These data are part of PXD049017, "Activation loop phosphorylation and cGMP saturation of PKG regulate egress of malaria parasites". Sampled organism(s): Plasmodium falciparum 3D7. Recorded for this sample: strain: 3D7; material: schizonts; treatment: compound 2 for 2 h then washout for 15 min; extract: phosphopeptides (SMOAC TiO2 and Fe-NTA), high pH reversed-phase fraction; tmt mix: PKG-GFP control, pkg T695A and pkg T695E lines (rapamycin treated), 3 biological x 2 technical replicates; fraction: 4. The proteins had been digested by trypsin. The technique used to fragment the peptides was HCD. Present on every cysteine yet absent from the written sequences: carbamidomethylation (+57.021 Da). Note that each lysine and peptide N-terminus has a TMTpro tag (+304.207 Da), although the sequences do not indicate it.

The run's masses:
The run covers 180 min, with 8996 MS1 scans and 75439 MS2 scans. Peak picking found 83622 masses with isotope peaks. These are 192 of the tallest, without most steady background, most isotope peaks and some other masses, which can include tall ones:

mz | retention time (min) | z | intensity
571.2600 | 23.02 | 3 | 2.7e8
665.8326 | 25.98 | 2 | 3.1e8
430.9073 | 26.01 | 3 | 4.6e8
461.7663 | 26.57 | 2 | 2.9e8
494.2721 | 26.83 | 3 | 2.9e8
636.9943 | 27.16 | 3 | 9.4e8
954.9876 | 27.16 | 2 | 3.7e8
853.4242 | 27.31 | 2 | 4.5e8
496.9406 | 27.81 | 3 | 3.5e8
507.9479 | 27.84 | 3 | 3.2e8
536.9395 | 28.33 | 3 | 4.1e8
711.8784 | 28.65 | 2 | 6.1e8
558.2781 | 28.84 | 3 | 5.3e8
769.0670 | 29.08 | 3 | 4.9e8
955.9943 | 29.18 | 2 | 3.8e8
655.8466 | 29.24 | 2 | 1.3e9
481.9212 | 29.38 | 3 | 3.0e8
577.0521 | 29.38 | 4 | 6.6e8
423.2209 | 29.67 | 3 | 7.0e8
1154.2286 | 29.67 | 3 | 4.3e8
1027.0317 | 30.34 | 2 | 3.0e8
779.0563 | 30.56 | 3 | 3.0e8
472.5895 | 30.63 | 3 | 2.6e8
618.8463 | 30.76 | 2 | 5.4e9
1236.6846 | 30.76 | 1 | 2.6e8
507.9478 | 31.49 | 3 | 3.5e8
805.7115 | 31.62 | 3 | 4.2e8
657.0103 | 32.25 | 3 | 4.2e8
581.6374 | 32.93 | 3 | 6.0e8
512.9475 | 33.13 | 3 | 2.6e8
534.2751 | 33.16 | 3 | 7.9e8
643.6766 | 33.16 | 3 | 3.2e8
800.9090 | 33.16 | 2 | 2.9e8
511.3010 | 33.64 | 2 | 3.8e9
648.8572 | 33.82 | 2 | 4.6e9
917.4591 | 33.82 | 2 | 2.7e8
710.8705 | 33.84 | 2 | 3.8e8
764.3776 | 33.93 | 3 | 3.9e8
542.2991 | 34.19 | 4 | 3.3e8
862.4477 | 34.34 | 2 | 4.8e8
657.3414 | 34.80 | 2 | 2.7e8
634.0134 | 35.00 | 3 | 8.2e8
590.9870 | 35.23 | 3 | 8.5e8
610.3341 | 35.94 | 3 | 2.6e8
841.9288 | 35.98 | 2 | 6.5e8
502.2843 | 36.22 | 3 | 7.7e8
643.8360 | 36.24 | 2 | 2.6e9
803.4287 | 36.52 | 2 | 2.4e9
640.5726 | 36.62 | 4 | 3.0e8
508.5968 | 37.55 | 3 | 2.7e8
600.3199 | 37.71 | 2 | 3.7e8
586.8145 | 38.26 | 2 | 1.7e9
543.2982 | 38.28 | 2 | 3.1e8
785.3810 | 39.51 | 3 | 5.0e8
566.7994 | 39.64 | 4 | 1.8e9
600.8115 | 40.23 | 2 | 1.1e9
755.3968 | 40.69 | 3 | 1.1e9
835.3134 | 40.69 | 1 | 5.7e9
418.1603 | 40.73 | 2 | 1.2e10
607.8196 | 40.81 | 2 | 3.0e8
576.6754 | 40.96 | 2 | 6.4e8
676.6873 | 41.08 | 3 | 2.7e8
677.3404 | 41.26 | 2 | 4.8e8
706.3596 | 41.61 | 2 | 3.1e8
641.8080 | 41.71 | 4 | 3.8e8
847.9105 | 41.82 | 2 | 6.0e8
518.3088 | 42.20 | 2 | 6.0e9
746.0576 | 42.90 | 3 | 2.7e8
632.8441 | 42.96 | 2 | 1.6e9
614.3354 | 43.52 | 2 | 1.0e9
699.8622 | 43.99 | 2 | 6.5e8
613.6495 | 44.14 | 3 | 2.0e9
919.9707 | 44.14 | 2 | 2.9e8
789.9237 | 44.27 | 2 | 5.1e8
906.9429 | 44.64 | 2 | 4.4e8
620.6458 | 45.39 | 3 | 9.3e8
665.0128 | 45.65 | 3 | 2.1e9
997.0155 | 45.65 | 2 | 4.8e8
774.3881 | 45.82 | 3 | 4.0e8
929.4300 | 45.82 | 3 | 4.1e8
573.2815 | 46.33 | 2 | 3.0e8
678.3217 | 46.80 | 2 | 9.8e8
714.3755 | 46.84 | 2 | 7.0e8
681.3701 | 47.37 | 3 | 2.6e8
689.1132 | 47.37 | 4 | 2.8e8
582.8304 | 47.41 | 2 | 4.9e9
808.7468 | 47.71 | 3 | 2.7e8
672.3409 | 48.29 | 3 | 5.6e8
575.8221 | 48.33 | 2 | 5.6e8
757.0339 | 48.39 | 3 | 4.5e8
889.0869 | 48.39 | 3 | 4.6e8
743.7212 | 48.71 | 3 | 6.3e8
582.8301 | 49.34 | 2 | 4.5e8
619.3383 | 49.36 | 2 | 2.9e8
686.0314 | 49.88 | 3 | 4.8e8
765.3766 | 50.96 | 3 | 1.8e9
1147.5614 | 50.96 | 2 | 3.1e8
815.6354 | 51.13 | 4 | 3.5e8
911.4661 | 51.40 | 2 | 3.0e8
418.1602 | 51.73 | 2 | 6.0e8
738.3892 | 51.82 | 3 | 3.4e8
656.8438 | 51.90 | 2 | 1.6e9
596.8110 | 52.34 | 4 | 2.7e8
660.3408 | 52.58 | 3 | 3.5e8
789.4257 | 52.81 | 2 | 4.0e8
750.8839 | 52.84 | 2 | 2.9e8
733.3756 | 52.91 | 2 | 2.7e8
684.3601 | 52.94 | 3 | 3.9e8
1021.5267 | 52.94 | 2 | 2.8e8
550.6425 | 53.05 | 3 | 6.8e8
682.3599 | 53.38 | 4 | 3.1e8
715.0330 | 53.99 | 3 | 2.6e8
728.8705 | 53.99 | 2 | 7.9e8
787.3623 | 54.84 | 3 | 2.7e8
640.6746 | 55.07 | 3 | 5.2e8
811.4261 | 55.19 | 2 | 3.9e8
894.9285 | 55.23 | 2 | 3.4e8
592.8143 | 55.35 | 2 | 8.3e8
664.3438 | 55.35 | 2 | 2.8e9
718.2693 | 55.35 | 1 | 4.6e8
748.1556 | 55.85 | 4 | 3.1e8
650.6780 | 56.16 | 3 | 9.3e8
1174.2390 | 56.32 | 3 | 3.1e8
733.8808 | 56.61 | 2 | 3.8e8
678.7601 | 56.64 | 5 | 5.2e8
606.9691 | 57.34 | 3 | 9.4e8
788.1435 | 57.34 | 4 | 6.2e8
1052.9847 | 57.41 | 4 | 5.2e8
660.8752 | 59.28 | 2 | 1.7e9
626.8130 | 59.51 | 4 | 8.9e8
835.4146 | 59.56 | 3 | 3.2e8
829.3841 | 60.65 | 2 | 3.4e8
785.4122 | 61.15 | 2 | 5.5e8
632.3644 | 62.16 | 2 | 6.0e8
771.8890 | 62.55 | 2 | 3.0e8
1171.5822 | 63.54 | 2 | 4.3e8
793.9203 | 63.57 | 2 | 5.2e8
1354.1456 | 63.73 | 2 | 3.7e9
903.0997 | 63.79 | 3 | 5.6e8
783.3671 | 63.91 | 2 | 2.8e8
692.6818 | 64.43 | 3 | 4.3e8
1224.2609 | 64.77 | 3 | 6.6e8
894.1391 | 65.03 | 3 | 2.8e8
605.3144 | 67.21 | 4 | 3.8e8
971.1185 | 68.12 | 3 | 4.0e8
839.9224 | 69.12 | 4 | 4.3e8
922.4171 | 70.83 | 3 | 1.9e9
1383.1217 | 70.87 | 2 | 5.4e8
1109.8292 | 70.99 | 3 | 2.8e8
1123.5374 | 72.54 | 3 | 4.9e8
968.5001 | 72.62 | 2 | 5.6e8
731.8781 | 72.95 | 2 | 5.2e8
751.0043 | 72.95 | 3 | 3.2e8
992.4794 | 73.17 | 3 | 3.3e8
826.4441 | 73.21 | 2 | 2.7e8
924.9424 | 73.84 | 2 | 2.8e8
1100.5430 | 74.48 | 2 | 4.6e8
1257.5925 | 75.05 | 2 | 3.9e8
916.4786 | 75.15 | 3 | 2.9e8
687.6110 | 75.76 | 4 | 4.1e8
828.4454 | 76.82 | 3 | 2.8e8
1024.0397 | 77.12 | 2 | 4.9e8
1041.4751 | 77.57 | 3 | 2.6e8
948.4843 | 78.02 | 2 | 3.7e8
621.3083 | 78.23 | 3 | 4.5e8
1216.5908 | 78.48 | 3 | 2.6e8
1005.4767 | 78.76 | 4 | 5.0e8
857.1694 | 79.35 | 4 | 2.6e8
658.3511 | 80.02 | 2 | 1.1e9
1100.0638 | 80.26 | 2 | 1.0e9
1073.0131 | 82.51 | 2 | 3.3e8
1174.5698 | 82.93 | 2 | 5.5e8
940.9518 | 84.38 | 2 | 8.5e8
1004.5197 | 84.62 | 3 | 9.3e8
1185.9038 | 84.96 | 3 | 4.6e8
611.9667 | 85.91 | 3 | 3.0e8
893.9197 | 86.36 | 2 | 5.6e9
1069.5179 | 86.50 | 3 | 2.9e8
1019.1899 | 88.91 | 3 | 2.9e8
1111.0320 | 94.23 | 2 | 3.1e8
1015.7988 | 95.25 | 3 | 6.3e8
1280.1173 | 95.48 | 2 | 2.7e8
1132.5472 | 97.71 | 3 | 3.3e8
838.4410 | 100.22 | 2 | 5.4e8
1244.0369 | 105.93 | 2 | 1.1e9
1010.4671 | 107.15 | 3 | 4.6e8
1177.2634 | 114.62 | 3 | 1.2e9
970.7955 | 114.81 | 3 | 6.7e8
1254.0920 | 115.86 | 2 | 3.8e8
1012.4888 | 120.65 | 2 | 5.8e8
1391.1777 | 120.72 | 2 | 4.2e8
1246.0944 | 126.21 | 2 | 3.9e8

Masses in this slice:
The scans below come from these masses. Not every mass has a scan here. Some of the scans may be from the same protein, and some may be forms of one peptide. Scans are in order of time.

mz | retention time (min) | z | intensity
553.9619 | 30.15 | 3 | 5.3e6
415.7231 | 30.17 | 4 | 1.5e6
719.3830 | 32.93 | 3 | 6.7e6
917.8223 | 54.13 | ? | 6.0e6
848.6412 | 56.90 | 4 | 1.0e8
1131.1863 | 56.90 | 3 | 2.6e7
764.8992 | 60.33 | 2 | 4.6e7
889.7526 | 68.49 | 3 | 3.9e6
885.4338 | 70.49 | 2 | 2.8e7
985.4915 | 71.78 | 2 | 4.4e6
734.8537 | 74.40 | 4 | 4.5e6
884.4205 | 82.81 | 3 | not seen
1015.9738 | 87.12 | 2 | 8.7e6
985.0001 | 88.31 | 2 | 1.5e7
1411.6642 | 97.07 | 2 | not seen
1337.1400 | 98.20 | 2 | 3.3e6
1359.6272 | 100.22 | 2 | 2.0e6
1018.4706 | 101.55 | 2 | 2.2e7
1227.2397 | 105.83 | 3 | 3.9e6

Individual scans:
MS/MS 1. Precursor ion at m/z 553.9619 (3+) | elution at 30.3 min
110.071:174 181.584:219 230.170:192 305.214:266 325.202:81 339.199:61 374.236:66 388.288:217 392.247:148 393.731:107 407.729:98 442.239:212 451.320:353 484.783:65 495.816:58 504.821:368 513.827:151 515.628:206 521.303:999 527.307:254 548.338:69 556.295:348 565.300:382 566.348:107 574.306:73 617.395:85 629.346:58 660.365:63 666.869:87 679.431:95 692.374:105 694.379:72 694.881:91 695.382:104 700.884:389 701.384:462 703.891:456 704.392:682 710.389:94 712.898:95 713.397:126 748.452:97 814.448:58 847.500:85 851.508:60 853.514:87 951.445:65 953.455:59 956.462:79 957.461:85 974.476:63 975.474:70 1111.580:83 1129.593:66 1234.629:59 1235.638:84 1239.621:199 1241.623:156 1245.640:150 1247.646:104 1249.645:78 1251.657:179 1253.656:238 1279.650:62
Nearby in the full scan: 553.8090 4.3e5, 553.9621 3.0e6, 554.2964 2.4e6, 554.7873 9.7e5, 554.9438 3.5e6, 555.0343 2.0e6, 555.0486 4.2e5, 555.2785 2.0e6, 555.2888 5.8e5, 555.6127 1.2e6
Annotated peaks: [(451.32, "y1 +K"), (566.35, "y2 +D"), (679.43, "y3 +L"), (392.25, "b1 +S"), (339.20, "b3++ +RE"), (814.45, "b4 +H"), (407.73, "b4++"), (548.34, "y2-H2O"), (748.45, "y4-H3PO4"), (660.37, "b3-NH3"), (442.24, "b5-H3PO4++"), (1111.58, "b7-H3PO4"), (556.30, "b7-H3PO4++"), (521.30, "prec-H3PO4+++"), (110.07, "immonium H"), (305.21, "cleaved tag")]
Potential peptides:
1) SREHS[+79.9663]LDK	99%

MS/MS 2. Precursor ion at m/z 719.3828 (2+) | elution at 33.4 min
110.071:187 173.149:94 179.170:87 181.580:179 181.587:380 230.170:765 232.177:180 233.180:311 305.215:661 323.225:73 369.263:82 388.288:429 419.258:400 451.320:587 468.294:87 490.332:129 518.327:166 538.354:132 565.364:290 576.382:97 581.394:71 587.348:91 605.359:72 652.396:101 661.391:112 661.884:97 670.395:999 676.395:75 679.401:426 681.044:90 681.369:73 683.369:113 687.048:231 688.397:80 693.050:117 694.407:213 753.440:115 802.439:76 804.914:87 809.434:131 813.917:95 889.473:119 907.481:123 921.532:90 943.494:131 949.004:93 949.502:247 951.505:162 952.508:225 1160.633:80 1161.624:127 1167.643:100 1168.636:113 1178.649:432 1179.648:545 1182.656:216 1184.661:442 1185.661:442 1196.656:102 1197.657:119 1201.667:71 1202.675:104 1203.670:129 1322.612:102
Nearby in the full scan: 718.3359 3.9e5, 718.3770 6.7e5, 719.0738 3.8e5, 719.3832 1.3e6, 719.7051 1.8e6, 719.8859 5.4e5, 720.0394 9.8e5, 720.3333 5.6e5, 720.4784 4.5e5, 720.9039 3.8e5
Annotated peaks: [(451.32, "y1 +K"), (538.35, "y2 +S"), (652.40, "y3 +N"), (753.44, "y4 +T"), (419.26, "b1 +N"), (518.33, "b2 +V"), (921.53, "y6-H3PO4"), (587.35, "b3-H3PO4"), (688.40, "b4-H3PO4"), (802.44, "b5-H3PO4"), (889.47, "b6-H3PO4"), (490.33, "a2"), (670.40, "prec-H3PO4++"), (305.22, "cleaved tag")]
Potential peptides:
1) NVS[+79.9663]TNSK	55%
2) NVST[+79.9663]NSK	40%

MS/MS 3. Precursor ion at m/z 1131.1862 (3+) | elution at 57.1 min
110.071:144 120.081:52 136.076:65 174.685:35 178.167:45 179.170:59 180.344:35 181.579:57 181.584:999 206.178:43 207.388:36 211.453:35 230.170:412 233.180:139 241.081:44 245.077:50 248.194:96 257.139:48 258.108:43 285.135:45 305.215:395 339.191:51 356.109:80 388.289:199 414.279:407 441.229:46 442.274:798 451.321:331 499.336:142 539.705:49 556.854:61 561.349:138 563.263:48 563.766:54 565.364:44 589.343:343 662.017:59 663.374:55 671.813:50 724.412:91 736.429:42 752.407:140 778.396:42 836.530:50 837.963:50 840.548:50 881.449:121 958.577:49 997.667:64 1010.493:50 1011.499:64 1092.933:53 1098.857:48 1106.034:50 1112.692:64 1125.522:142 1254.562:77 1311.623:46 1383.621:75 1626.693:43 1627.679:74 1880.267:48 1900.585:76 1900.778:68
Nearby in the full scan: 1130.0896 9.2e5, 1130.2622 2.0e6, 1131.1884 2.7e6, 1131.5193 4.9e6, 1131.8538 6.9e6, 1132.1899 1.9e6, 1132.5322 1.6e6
Annotated peaks: [(451.32, "y1 +K"), (997.67, "y3 +NK"), (499.34, "y3++"), (1112.69, "y4 +D"), (556.85, "y4++"), (442.27, "b1 +H"), (589.34, "b2 +F"), (752.41, "b3 +Y"), (881.45, "b4 +E"), (441.23, "b4++"), (1010.49, "b5 +E"), (1125.52, "b6 +D"), (563.26, "b6++"), (1254.56, "b7 +E"), (1626.69, "b10 +QED"), (414.28, "a1"), (561.35, "a2"), (724.41, "a3"), (245.08, "int. ED"), (258.11, "int. EQ"), (110.07, "immonium H"), (120.08, "immonium F"), (136.08, "immonium Y"), (305.22, "cleaved tag"), (563.77, "b6++ iso1")]
Potential peptides:
1) HFYEEDEQEDQENS[+79.9663]DDNKK	98%

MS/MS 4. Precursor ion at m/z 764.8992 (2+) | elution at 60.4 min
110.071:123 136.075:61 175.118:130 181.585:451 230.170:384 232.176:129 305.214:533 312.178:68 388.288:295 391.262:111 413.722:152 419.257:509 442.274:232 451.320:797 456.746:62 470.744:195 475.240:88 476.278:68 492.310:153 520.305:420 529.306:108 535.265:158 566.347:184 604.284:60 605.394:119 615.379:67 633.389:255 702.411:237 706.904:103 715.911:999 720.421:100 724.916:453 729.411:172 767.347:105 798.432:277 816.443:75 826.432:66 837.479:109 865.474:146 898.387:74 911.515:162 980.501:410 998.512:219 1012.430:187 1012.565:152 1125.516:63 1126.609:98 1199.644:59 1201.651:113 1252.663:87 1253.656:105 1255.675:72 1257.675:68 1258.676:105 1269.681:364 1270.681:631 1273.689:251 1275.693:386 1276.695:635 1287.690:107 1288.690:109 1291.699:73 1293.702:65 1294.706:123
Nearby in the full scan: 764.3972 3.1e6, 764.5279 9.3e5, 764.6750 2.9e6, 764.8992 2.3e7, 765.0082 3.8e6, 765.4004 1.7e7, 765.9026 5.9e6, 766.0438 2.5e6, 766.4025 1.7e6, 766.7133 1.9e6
Annotated peaks: [(451.32, "y1 +K"), (566.35, "y2 +D"), (729.41, "y3 +Y"), (419.26, "b1 +N"), (520.31, "b2 +T"), (633.39, "b3 +L"), (798.43, "y4-H3PO4"), (911.52, "y5-H3PO4"), (1012.57, "y6-H3PO4"), (615.38, "b3-H2O"), (702.41, "b4-H3PO4"), (865.47, "b5-H3PO4"), (980.50, "b6-H3PO4"), (391.26, "a1"), (492.31, "a2"), (605.39, "a3"), (715.91, "prec-H3PO4++"), (136.08, "immonium Y"), (305.21, "cleaved tag")]
Potential peptides:
1) NTLS[+79.9663]YDK	99%

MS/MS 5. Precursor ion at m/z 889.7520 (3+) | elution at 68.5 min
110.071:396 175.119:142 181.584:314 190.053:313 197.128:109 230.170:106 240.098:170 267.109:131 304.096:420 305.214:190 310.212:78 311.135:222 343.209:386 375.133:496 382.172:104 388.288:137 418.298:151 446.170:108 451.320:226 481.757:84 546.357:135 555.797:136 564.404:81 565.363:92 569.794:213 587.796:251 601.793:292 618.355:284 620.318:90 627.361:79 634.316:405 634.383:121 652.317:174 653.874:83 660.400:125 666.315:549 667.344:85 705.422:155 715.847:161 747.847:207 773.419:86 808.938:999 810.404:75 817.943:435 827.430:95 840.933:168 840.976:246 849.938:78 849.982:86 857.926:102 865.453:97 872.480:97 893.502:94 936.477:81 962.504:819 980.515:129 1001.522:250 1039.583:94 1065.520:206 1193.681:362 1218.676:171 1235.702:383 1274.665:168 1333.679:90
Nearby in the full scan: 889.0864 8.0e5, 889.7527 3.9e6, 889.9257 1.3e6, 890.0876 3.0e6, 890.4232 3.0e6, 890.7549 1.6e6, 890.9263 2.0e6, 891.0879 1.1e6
Annotated peaks: [(451.32, "y1 +K"), (565.36, "y2 +N"), (418.30, "b1 +I"), (546.36, "b2 +Q"), (660.40, "b3 +N"), (936.48, "b5 +M[+15.9949]E"), (1065.52, "b6 +E"), (601.79, "b7++ +H"), (666.32, "b8++ +E"), (747.85, "b9++ +Y"), (634.38, "y3-H3PO4"), (705.42, "y4-H3PO4"), (865.45, "y5-H3PO4"), (962.50, "y6-H3PO4"), (481.76, "y6-H3PO4++"), (872.48, "b5-CH4SO"), (1001.52, "b6-CH4SO"), (110.07, "immonium H"), (305.21, "cleaved tag")]
Potential peptides:
1) IQNM[+15.9949]EEHEYIPCAS[+79.9663]NK	99%

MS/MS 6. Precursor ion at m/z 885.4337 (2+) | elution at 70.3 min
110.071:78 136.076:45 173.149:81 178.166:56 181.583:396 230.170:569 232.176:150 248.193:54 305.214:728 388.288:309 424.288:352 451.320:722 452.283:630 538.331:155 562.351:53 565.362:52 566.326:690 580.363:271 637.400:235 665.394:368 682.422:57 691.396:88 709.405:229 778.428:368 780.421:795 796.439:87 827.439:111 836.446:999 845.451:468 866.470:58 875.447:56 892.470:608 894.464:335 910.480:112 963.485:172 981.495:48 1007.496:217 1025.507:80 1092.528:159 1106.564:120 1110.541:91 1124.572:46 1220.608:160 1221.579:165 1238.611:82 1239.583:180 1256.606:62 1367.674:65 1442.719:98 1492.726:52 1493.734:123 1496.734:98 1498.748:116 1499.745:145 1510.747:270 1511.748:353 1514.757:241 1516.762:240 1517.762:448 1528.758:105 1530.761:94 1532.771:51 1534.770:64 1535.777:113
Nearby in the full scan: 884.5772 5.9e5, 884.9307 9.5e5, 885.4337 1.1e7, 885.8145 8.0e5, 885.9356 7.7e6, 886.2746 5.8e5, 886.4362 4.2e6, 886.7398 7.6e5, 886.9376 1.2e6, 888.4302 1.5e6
Annotated peaks: [(451.32, "y1 +K"), (580.36, "y2 +E"), (709.41, "y3 +E"), (452.28, "b1 +F"), (566.33, "b2 +N"), (665.39, "b3 +V"), (780.42, "b4 +D"), (894.46, "b5 +N"), (562.35, "y2-H2O"), (691.40, "y3-H2O"), (778.43, "y4-H3PO4"), (892.47, "y5-H3PO4"), (1007.50, "y6-H3PO4"), (1106.56, "y7-H3PO4"), (1220.61, "y8-H3PO4"), (963.49, "b6-H3PO4"), (1092.53, "b7-H3PO4"), (1221.58, "b8-H3PO4"), (424.29, "a1"), (538.33, "a2"), (637.40, "a3"), (866.47, "a5"), (836.45, "prec-H3PO4++"), (305.21, "cleaved tag")]
Potential peptides:
1) FNVDNS[+79.9663]EEK	99%

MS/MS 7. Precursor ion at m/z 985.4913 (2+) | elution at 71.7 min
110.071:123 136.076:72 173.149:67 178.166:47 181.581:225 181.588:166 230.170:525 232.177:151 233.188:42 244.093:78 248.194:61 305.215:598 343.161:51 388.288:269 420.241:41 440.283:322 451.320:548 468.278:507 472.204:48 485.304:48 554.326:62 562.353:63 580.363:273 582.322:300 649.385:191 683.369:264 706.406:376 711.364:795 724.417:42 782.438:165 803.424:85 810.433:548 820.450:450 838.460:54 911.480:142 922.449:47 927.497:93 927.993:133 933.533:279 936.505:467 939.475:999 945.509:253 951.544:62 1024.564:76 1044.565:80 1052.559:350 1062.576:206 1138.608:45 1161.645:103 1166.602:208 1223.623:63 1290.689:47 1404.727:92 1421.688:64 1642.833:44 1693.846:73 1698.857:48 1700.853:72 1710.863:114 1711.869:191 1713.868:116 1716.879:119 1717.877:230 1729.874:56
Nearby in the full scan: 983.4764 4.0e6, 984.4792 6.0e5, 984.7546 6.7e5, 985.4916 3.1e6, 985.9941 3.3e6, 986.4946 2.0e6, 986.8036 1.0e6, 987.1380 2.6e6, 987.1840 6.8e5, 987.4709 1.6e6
Annotated peaks: [(451.32, "y1 +K"), (580.36, "y2 +E"), (468.28, "b1 +Y"), (582.32, "b2 +N"), (711.36, "b3 +E"), (810.43, "b4 +V"), (939.48, "b5 +E"), (1052.56, "b6 +I"), (1166.60, "b7 +N"), (1223.62, "b8 +G"), (562.35, "y2-H2O"), (649.39, "y3-H3PO4"), (706.41, "y4-H3PO4"), (820.45, "y5-H3PO4"), (933.53, "y6-H3PO4"), (1062.58, "y7-H3PO4"), (1161.65, "y8-H3PO4"), (1290.69, "y9-H3PO4"), (1404.73, "y10-H3PO4"), (922.45, "b5-NH3"), (1421.69, "b10-H3PO4"), (440.28, "a1"), (554.33, "a2"), (683.37, "a3"), (782.44, "a4"), (911.48, "a5"), (1024.56, "a6"), (1138.61, "a7"), (936.51, "prec-H3PO4++"), (244.09, "int. NE"), (343.16, "int. NEV"), (472.20, "int. NEVE"), (136.08, "immonium Y"), (305.22, "cleaved tag")]
Potential peptides:
1) YNEVEINGS[+79.9663]EK	99%

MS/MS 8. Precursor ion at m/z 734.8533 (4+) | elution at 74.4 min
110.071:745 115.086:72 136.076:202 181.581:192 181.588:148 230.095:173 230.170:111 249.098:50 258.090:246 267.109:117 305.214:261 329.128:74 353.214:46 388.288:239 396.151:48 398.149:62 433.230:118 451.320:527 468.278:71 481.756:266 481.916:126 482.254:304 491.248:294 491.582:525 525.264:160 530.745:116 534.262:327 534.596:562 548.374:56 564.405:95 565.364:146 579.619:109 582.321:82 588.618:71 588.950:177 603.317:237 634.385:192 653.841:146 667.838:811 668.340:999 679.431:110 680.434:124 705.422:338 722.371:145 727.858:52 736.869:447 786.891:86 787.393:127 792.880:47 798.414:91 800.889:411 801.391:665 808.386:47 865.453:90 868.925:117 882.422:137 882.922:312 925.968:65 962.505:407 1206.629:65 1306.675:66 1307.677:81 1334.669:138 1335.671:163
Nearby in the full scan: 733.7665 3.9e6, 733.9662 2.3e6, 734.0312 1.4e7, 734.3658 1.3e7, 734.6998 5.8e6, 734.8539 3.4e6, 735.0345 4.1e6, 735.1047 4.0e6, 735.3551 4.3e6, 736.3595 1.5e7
Compared with scan 5, the neutral mass is about 269.15 Da heavier. The peaks in common include that scan's y1 and y2. Shifted by that mass, divided by the ion's charge: that scan's b6 to 1334.67 (b8 here), b8++ to 800.89 (b10++ here), b9++ to 882.42 (b11++ here).
Annotated peaks: [(451.32, "y1 +K"), (565.36, "y2 +N"), (530.75, "y6++"), (603.32, "b7++"), (1334.67, "b8 +E"), (667.84, "b8++"), (491.25, "b9+++ +H"), (800.89, "b10++ +E"), (534.26, "b10+++"), (882.42, "b11++ +Y"), (588.62, "b11+++"), (634.39, "y3-H3PO4"), (705.42, "y4-H3PO4"), (353.21, "y4-H3PO4++"), (865.45, "y5-H3PO4"), (433.23, "y5-H3PO4++"), (962.51, "y6-H3PO4"), (481.76, "y6-H3PO4++"), (727.86, "b9-NH3++"), (1306.68, "a8"), (230.10, "int. PC-CO"), (249.10, "int. EH-H2O"), (258.09, "int. PC"), (267.11, "int. EH"), (329.13, "int. PCA"), (396.15, "int. EEH"), (110.07, "immonium H"), (136.08, "immonium Y"), (305.21, "cleaved tag"), (482.25, "y6-H3PO4++ iso1"), (491.58, "b9+++ iso1"), (534.60, "b10+++ iso1"), (668.34, "b8++ iso1"), (801.39, "b10++ iso1"), (1307.68, "a8 iso1"), (1335.67, "b8 iso1")]
Potential peptides:
1) ERIQNMEEHEYIPCAS[+79.9663]NK	99%

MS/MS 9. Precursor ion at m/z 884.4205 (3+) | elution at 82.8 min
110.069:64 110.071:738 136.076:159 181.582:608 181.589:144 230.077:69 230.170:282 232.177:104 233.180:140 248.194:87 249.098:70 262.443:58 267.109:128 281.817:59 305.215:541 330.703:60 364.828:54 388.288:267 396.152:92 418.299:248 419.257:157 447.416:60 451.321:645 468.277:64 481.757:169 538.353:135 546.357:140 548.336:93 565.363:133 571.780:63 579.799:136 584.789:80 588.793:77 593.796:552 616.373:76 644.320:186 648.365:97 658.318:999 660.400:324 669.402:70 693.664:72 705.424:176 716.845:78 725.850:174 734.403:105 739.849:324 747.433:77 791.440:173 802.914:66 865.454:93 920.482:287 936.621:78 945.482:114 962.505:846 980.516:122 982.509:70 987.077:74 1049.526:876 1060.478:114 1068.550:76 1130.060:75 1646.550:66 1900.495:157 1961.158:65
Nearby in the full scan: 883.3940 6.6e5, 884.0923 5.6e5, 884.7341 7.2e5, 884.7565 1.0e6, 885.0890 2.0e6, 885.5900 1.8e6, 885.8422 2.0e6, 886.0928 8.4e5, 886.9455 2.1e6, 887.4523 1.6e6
Relative to scan 5, this peptide measures about 15.99 Da lighter. Recurring here: scan 5's b1, b2, b3, y1 and y2. Shifted by that mass, divided by the ion's charge: scan 5's b5 to 920.48, b6 to 1049.53, b7++ to 593.80, b8++ to 658.32, b9++ to 739.85.
Annotated peaks: [(451.32, "y1 +K"), (565.36, "y2 +N"), (1060.48, "y6"), (418.30, "b1 +I"), (546.36, "b2 +Q"), (660.40, "b3 +N"), (791.44, "b4 +M"), (920.48, "b5 +E"), (1049.53, "b6 +E"), (593.80, "b7++ +H"), (658.32, "b8++ +E"), (739.85, "b9++ +Y"), (548.34, "y2-NH3"), (705.42, "y4-H3PO4"), (865.45, "y5-H3PO4"), (962.51, "y6-H3PO4"), (481.76, "y6-H3PO4++"), (584.79, "b7-H2O++"), (249.10, "int. EH-H2O"), (267.11, "int. EH"), (396.15, "int. EEH"), (110.07, "immonium H"), (136.08, "immonium Y"), (305.22, "cleaved tag")]
Potential peptides:
1) IQNMEEHEYIPCAS[+79.9663]NK	99%

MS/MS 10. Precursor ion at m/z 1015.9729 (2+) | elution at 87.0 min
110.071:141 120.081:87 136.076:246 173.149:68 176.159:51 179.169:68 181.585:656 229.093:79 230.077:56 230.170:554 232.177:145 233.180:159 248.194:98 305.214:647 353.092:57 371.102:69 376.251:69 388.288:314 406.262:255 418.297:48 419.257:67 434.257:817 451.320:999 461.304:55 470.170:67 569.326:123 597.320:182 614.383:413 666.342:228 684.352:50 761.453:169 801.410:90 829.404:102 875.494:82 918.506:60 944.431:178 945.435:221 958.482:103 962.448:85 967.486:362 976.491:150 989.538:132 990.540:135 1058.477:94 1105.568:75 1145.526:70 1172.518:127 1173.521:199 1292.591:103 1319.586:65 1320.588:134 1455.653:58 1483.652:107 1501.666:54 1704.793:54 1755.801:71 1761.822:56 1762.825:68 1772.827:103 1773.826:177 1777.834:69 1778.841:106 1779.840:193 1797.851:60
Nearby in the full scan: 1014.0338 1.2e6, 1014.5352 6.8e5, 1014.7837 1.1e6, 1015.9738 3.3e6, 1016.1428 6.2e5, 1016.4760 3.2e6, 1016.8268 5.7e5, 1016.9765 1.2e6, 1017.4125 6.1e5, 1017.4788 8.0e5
Annotated peaks: [(451.32, "y1 +K"), (614.38, "y2 +Y"), (761.45, "y3 +F"), (875.49, "y4 +N"), (989.54, "y5 +N"), (434.26, "b1 +E"), (597.32, "b2 +Y"), (666.34, "b3-H3PO4"), (829.40, "b4-H3PO4"), (944.43, "b5-H3PO4"), (1058.48, "b6-H3PO4"), (1172.52, "b7-H3PO4"), (1319.59, "b8-H3PO4"), (406.26, "a1"), (569.33, "a2"), (120.08, "immonium F"), (136.08, "immonium Y"), (305.21, "cleaved tag"), (990.54, "y5 iso1")]
Potential peptides:
1) EYS[+79.9663]YDNNFYK	99%

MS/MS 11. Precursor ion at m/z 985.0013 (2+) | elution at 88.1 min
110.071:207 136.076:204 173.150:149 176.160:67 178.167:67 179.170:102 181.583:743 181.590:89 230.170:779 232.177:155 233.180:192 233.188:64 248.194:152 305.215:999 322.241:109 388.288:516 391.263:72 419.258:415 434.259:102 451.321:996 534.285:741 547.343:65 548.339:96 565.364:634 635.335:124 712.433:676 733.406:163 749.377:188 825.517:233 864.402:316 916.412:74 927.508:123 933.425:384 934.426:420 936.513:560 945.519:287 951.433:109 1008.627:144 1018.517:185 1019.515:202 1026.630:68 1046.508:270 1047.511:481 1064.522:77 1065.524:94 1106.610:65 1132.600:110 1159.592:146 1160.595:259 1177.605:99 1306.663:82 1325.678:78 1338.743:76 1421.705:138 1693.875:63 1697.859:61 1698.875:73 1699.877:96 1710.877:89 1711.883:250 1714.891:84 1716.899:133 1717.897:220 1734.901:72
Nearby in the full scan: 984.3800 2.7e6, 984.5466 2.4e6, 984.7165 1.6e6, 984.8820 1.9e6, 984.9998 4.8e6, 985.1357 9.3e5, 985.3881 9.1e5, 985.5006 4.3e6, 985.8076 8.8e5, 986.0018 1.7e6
Annotated peaks: [(451.32, "y1 +K"), (565.36, "y2 +N"), (712.43, "y3 +F"), (825.52, "y4 +I"), (419.26, "b1 +N"), (534.29, "b2 +D"), (635.34, "b3 +T"), (749.38, "b4 +N"), (864.40, "b5 +D"), (548.34, "y2-NH3"), (933.43, "b6-H3PO4"), (1046.51, "b7-H3PO4"), (1159.59, "b8-H3PO4"), (1306.66, "b9-H3PO4"), (391.26, "a1"), (305.22, "cleaved tag"), (934.43, "b6-H3PO4 iso1")]
Potential peptides:
1) NDTNDS[+79.9663]IIFNK	99%

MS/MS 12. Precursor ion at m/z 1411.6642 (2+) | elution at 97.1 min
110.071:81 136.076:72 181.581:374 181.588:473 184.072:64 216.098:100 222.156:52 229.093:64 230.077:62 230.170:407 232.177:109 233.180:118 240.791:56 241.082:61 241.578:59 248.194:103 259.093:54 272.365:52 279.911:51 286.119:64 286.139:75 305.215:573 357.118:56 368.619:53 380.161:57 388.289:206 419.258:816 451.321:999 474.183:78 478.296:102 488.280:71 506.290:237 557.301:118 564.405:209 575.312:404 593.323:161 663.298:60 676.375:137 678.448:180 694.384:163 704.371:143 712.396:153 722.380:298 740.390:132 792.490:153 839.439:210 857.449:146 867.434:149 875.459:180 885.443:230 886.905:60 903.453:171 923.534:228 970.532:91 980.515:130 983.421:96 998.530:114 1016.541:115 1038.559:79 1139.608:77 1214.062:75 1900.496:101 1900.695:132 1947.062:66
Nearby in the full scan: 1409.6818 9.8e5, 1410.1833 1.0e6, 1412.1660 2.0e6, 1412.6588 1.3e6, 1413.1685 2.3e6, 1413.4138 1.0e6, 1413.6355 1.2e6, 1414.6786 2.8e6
Annotated peaks: [(451.32, "y1 +K"), (564.41, "y2 +I"), (678.45, "y3 +N"), (792.49, "y4 +N"), (923.53, "y5 +M"), (1038.56, "y6 +D"), (1139.61, "y7 +T"), (419.26, "b1 +N"), (506.29, "b2 +S"), (593.32, "b3 +S"), (740.39, "b4 +F"), (903.45, "b5 +Y"), (1016.54, "b6 +I"), (488.28, "b2-H2O"), (575.31, "b3-H2O"), (722.38, "b4-H2O"), (885.44, "b5-H2O"), (998.53, "b6-H2O"), (478.30, "a2"), (712.40, "a4"), (875.46, "a5"), (216.10, "int. NT"), (229.09, "int. NN"), (241.08, "int. EE-H2O"), (259.09, "int. EE"), (474.18, "int. EENT"), (136.08, "immonium Y"), (305.22, "cleaved tag")]
Potential peptides:
1) NSSFYIS[+79.9663]QEENTDMNNIK	98%

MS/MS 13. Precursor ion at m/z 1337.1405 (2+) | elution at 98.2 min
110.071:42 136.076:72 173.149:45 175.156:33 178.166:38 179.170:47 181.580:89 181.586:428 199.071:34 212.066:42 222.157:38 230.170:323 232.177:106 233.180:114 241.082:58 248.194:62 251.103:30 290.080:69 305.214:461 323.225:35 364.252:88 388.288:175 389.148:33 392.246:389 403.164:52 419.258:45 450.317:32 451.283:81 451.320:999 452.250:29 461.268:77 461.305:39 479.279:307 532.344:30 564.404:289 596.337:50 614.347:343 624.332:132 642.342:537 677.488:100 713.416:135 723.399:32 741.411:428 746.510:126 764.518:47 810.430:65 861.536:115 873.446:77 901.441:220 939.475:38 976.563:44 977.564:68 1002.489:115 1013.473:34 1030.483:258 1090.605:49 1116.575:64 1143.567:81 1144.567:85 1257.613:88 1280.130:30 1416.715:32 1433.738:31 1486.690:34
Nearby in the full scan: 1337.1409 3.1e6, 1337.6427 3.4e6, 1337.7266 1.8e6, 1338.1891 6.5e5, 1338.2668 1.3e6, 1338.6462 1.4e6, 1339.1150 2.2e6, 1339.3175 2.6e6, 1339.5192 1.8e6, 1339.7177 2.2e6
Annotated peaks: [(451.32, "y1 +K"), (564.40, "y2 +L"), (677.49, "y3 +L"), (392.25, "b1 +S"), (479.28, "b2 +S"), (642.34, "b3 +Y"), (741.41, "b4 +V"), (901.44, "b5 +C"), (1030.48, "b6 +E"), (1143.57, "b7 +L"), (1257.61, "b8 +N"), (746.51, "y4-H3PO4"), (861.54, "y5-H3PO4"), (976.56, "y6-H3PO4"), (1090.61, "y7-H3PO4"), (461.27, "b2-H2O"), (624.33, "b3-H2O"), (723.40, "b4-H2O"), (364.25, "a1"), (451.28, "a2"), (614.35, "a3"), (713.42, "a4"), (873.45, "a5"), (1002.49, "a6"), (251.10, "int. SY"), (290.08, "int. CE"), (389.15, "int. VCE"), (403.16, "int. CEL"), (136.08, "immonium Y"), (305.21, "cleaved tag"), (1144.57, "b7 iso1")]
Potential peptides:
1) SSYVCELNNNNDDS[+79.9663]LLK	99%

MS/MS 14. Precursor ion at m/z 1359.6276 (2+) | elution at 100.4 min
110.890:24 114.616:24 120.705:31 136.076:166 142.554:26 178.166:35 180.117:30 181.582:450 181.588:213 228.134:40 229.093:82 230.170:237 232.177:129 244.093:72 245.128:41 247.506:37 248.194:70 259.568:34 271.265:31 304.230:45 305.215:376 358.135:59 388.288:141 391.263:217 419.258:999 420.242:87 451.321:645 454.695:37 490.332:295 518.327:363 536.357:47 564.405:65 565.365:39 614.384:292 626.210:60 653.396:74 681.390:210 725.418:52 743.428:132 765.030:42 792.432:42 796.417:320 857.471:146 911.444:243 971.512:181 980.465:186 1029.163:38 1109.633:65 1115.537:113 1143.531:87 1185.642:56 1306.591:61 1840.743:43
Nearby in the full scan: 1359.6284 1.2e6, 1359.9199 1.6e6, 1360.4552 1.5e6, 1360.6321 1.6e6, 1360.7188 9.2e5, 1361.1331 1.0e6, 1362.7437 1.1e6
Annotated peaks: [(451.32, "y1 +K"), (614.38, "y2 +Y"), (743.43, "y3 +E"), (857.47, "y4 +N"), (971.51, "y5 +N"), (1185.64, "y7 +TI"), (419.26, "b1 +N"), (518.33, "b2 +V"), (681.39, "b3 +Y"), (796.42, "b4 +D"), (911.44, "b5 +D"), (725.42, "y3-H2O"), (980.47, "b6-H3PO4"), (1143.53, "b7-H3PO4"), (1306.59, "b8-H3PO4"), (391.26, "a1"), (490.33, "a2"), (653.40, "a3"), (228.13, "int. IN"), (229.09, "int. NN"), (244.09, "int. NE"), (358.14, "int. NNE"), (136.08, "immonium Y"), (305.22, "cleaved tag")]
Potential peptides:
1) NVYDDS[+79.9663]YYETINNEYK	99%

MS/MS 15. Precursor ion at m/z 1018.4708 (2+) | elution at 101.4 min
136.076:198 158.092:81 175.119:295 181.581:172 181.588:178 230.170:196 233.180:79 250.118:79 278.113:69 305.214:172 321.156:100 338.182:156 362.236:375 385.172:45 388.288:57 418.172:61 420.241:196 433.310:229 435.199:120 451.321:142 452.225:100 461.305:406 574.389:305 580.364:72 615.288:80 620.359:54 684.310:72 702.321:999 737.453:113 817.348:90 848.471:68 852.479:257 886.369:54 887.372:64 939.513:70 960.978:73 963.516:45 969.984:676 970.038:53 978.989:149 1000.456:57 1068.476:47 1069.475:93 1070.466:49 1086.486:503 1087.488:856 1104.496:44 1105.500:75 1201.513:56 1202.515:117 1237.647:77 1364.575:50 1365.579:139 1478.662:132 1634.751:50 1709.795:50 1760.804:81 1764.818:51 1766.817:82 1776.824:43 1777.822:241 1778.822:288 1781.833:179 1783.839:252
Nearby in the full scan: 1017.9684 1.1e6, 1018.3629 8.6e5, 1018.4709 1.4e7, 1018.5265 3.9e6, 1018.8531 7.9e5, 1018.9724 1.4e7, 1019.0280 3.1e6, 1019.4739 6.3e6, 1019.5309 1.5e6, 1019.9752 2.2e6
Annotated peaks: [(175.12, "y1 +R"), (338.18, "y2 +Y"), (452.23, "y3 +N"), (615.29, "y4 +Y"), (702.32, "y5 +S"), (817.35, "y6 +D"), (362.24, "b1 +G"), (461.31, "b2 +V"), (574.39, "b3 +L"), (737.45, "b4 +Y"), (852.48, "b5 +D"), (939.51, "b6 +S"), (158.09, "y1-NH3"), (321.16, "y2-NH3"), (435.20, "y3-NH3"), (684.31, "y5-H2O"), (886.37, "y7-H3PO4"), (1086.49, "y9-H3PO4"), (1201.51, "y10-H3PO4"), (1364.58, "y11-H3PO4"), (433.31, "a2"), (250.12, "int. YN-CO"), (278.11, "int. YN"), (136.08, "immonium Y"), (305.21, "cleaved tag")]
Potential peptides:
1) GVLYDSLS[+79.9663]DSYNYR	98%

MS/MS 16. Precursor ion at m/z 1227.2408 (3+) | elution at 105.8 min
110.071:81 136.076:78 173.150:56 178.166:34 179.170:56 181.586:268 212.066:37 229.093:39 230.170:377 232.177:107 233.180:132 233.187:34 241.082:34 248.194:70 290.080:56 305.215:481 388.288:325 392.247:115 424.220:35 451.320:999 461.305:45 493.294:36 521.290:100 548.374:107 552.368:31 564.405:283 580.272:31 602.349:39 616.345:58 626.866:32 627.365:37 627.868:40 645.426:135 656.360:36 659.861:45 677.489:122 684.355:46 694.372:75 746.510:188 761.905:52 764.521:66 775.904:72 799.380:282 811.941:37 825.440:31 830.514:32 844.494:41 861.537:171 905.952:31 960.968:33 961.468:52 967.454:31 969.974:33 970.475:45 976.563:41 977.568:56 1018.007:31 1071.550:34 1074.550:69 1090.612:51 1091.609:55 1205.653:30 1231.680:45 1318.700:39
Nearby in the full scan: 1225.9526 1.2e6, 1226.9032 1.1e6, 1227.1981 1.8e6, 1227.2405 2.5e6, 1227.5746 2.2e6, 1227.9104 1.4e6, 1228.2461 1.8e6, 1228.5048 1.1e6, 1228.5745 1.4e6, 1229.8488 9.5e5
Relative to scan 13, this peptide measures about 1006.43 Da heavier. The peaks in common include scan 13's b1, y1, y2 and y3.
Annotated peaks: [(451.32, "y1 +K"), (564.41, "y2 +L"), (677.49, "y3 +L"), (844.49, "y4 +S[+79.9663]"), (1074.55, "y6 +DD"), (392.25, "b1 +S"), (521.29, "b2 +E"), (684.36, "b3 +Y"), (799.38, "b4 +D"), (1231.68, "b5 +K"), (616.35, "b5++"), (659.86, "b6++ +S"), (746.51, "y4-H3PO4"), (861.54, "y5-H3PO4"), (976.56, "y6-H3PO4"), (1090.61, "y7-H3PO4"), (694.37, "b7-H3PO4++"), (775.90, "b8-H3PO4++"), (825.44, "b9-H3PO4++"), (969.97, "b11-H3PO4++"), (493.29, "a2"), (656.36, "a3"), (229.09, "int. NN"), (290.08, "int. CE"), (136.08, "immonium Y"), (305.22, "cleaved tag"), (970.48, "b11-H3PO4++ iso1"), (1091.61, "y7-H3PO4 iso1")]
Potential peptides:
1) SEYDKSS[+79.9663]YVCELNNNNDDS[+79.9663]LLK	85%
2) SEYDKS[+79.9663]SYVCELNNNNDDS[+79.9663]LLK	10%

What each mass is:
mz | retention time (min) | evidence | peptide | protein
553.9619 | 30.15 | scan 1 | SREHS[+79.9663]LDK | Allantoicase domain-containing protein (C0H4Q1)
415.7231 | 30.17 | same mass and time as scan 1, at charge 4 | SREHS[+79.9663]LDK | Allantoicase domain-containing protein (C0H4Q1)
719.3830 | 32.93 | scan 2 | NVS[+79.9663]TNSK (site uncertain) | Allantoicase domain-containing protein (C0H4Q1)
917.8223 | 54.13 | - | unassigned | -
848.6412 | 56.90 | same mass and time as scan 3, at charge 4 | HFYEEDEQEDQENS[+79.9663]DDNKK | Transcription initiation factor IIF subunit alpha (Q8IL00)
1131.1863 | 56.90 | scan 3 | HFYEEDEQEDQENS[+79.9663]DDNKK | Transcription initiation factor IIF subunit alpha (Q8IL00)
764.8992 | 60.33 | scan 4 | NTLS[+79.9663]YDK | Allantoicase domain-containing protein (C0H4Q1)
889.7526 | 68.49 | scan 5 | IQNM[+15.9949]EEHEYIPCAS[+79.9663]NK | Allantoicase domain-containing protein (C0H4Q1)
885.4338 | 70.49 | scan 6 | FNVDNS[+79.9663]EEK | Transcription initiation factor IIF subunit alpha (Q8IL00)
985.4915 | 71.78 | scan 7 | YNEVEINGS[+79.9663]EK | Allantoicase domain-containing protein (C0H4Q1)
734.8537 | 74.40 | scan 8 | ERIQNMEEHEYIPCAS[+79.9663]NK | Allantoicase domain-containing protein (C0H4Q1)
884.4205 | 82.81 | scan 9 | IQNMEEHEYIPCAS[+79.9663]NK | Allantoicase domain-containing protein (C0H4Q1)
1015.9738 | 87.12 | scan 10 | EYS[+79.9663]YDNNFYK | Allantoicase domain-containing protein (C0H4Q1)
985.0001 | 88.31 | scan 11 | NDTNDS[+79.9663]IIFNK | Allantoicase domain-containing protein (C0H4Q1)
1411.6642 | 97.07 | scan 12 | NSSFYIS[+79.9663]QEENTDMNNIK | Allantoicase domain-containing protein (C0H4Q1)
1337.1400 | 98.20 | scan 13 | SSYVCELNNNNDDS[+79.9663]LLK | Allantoicase domain-containing protein (C0H4Q1)
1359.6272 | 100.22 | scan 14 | NVYDDS[+79.9663]YYETINNEYK | Allantoicase domain-containing protein (C0H4Q1)
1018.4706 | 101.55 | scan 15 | GVLYDSLS[+79.9663]DSYNYR | Allantoicase domain-containing protein (C0H4Q1)
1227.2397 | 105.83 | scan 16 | SEYDKSS[+79.9663]YVCELNNNNDDS[+79.9663]LLK (site uncertain) | Allantoicase domain-containing protein (C0H4Q1)

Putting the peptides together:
- Scans 1, 2, 4, 5, 7, 8, 9, 10, 11, 12, 13, 14, 15 and 16: 13 peptides of Allantoicase domain-containing protein (PF3D7_0729100, C0H4Q1). These scans cover residues 47-54, 145-151, 484-493, 739-745, 866-881, 1058-1075, 1087-1108, 1161-1171, 1574-1587, 2069-2079 and 2213-2230 of its 2580 residues.
- Scans 3 and 6: 2 peptides of Transcription initiation factor IIF subunit alpha (PF3D7_1447200, Q8IL00). These scans cover residues 140-148 and 384-402 of its 529 residues.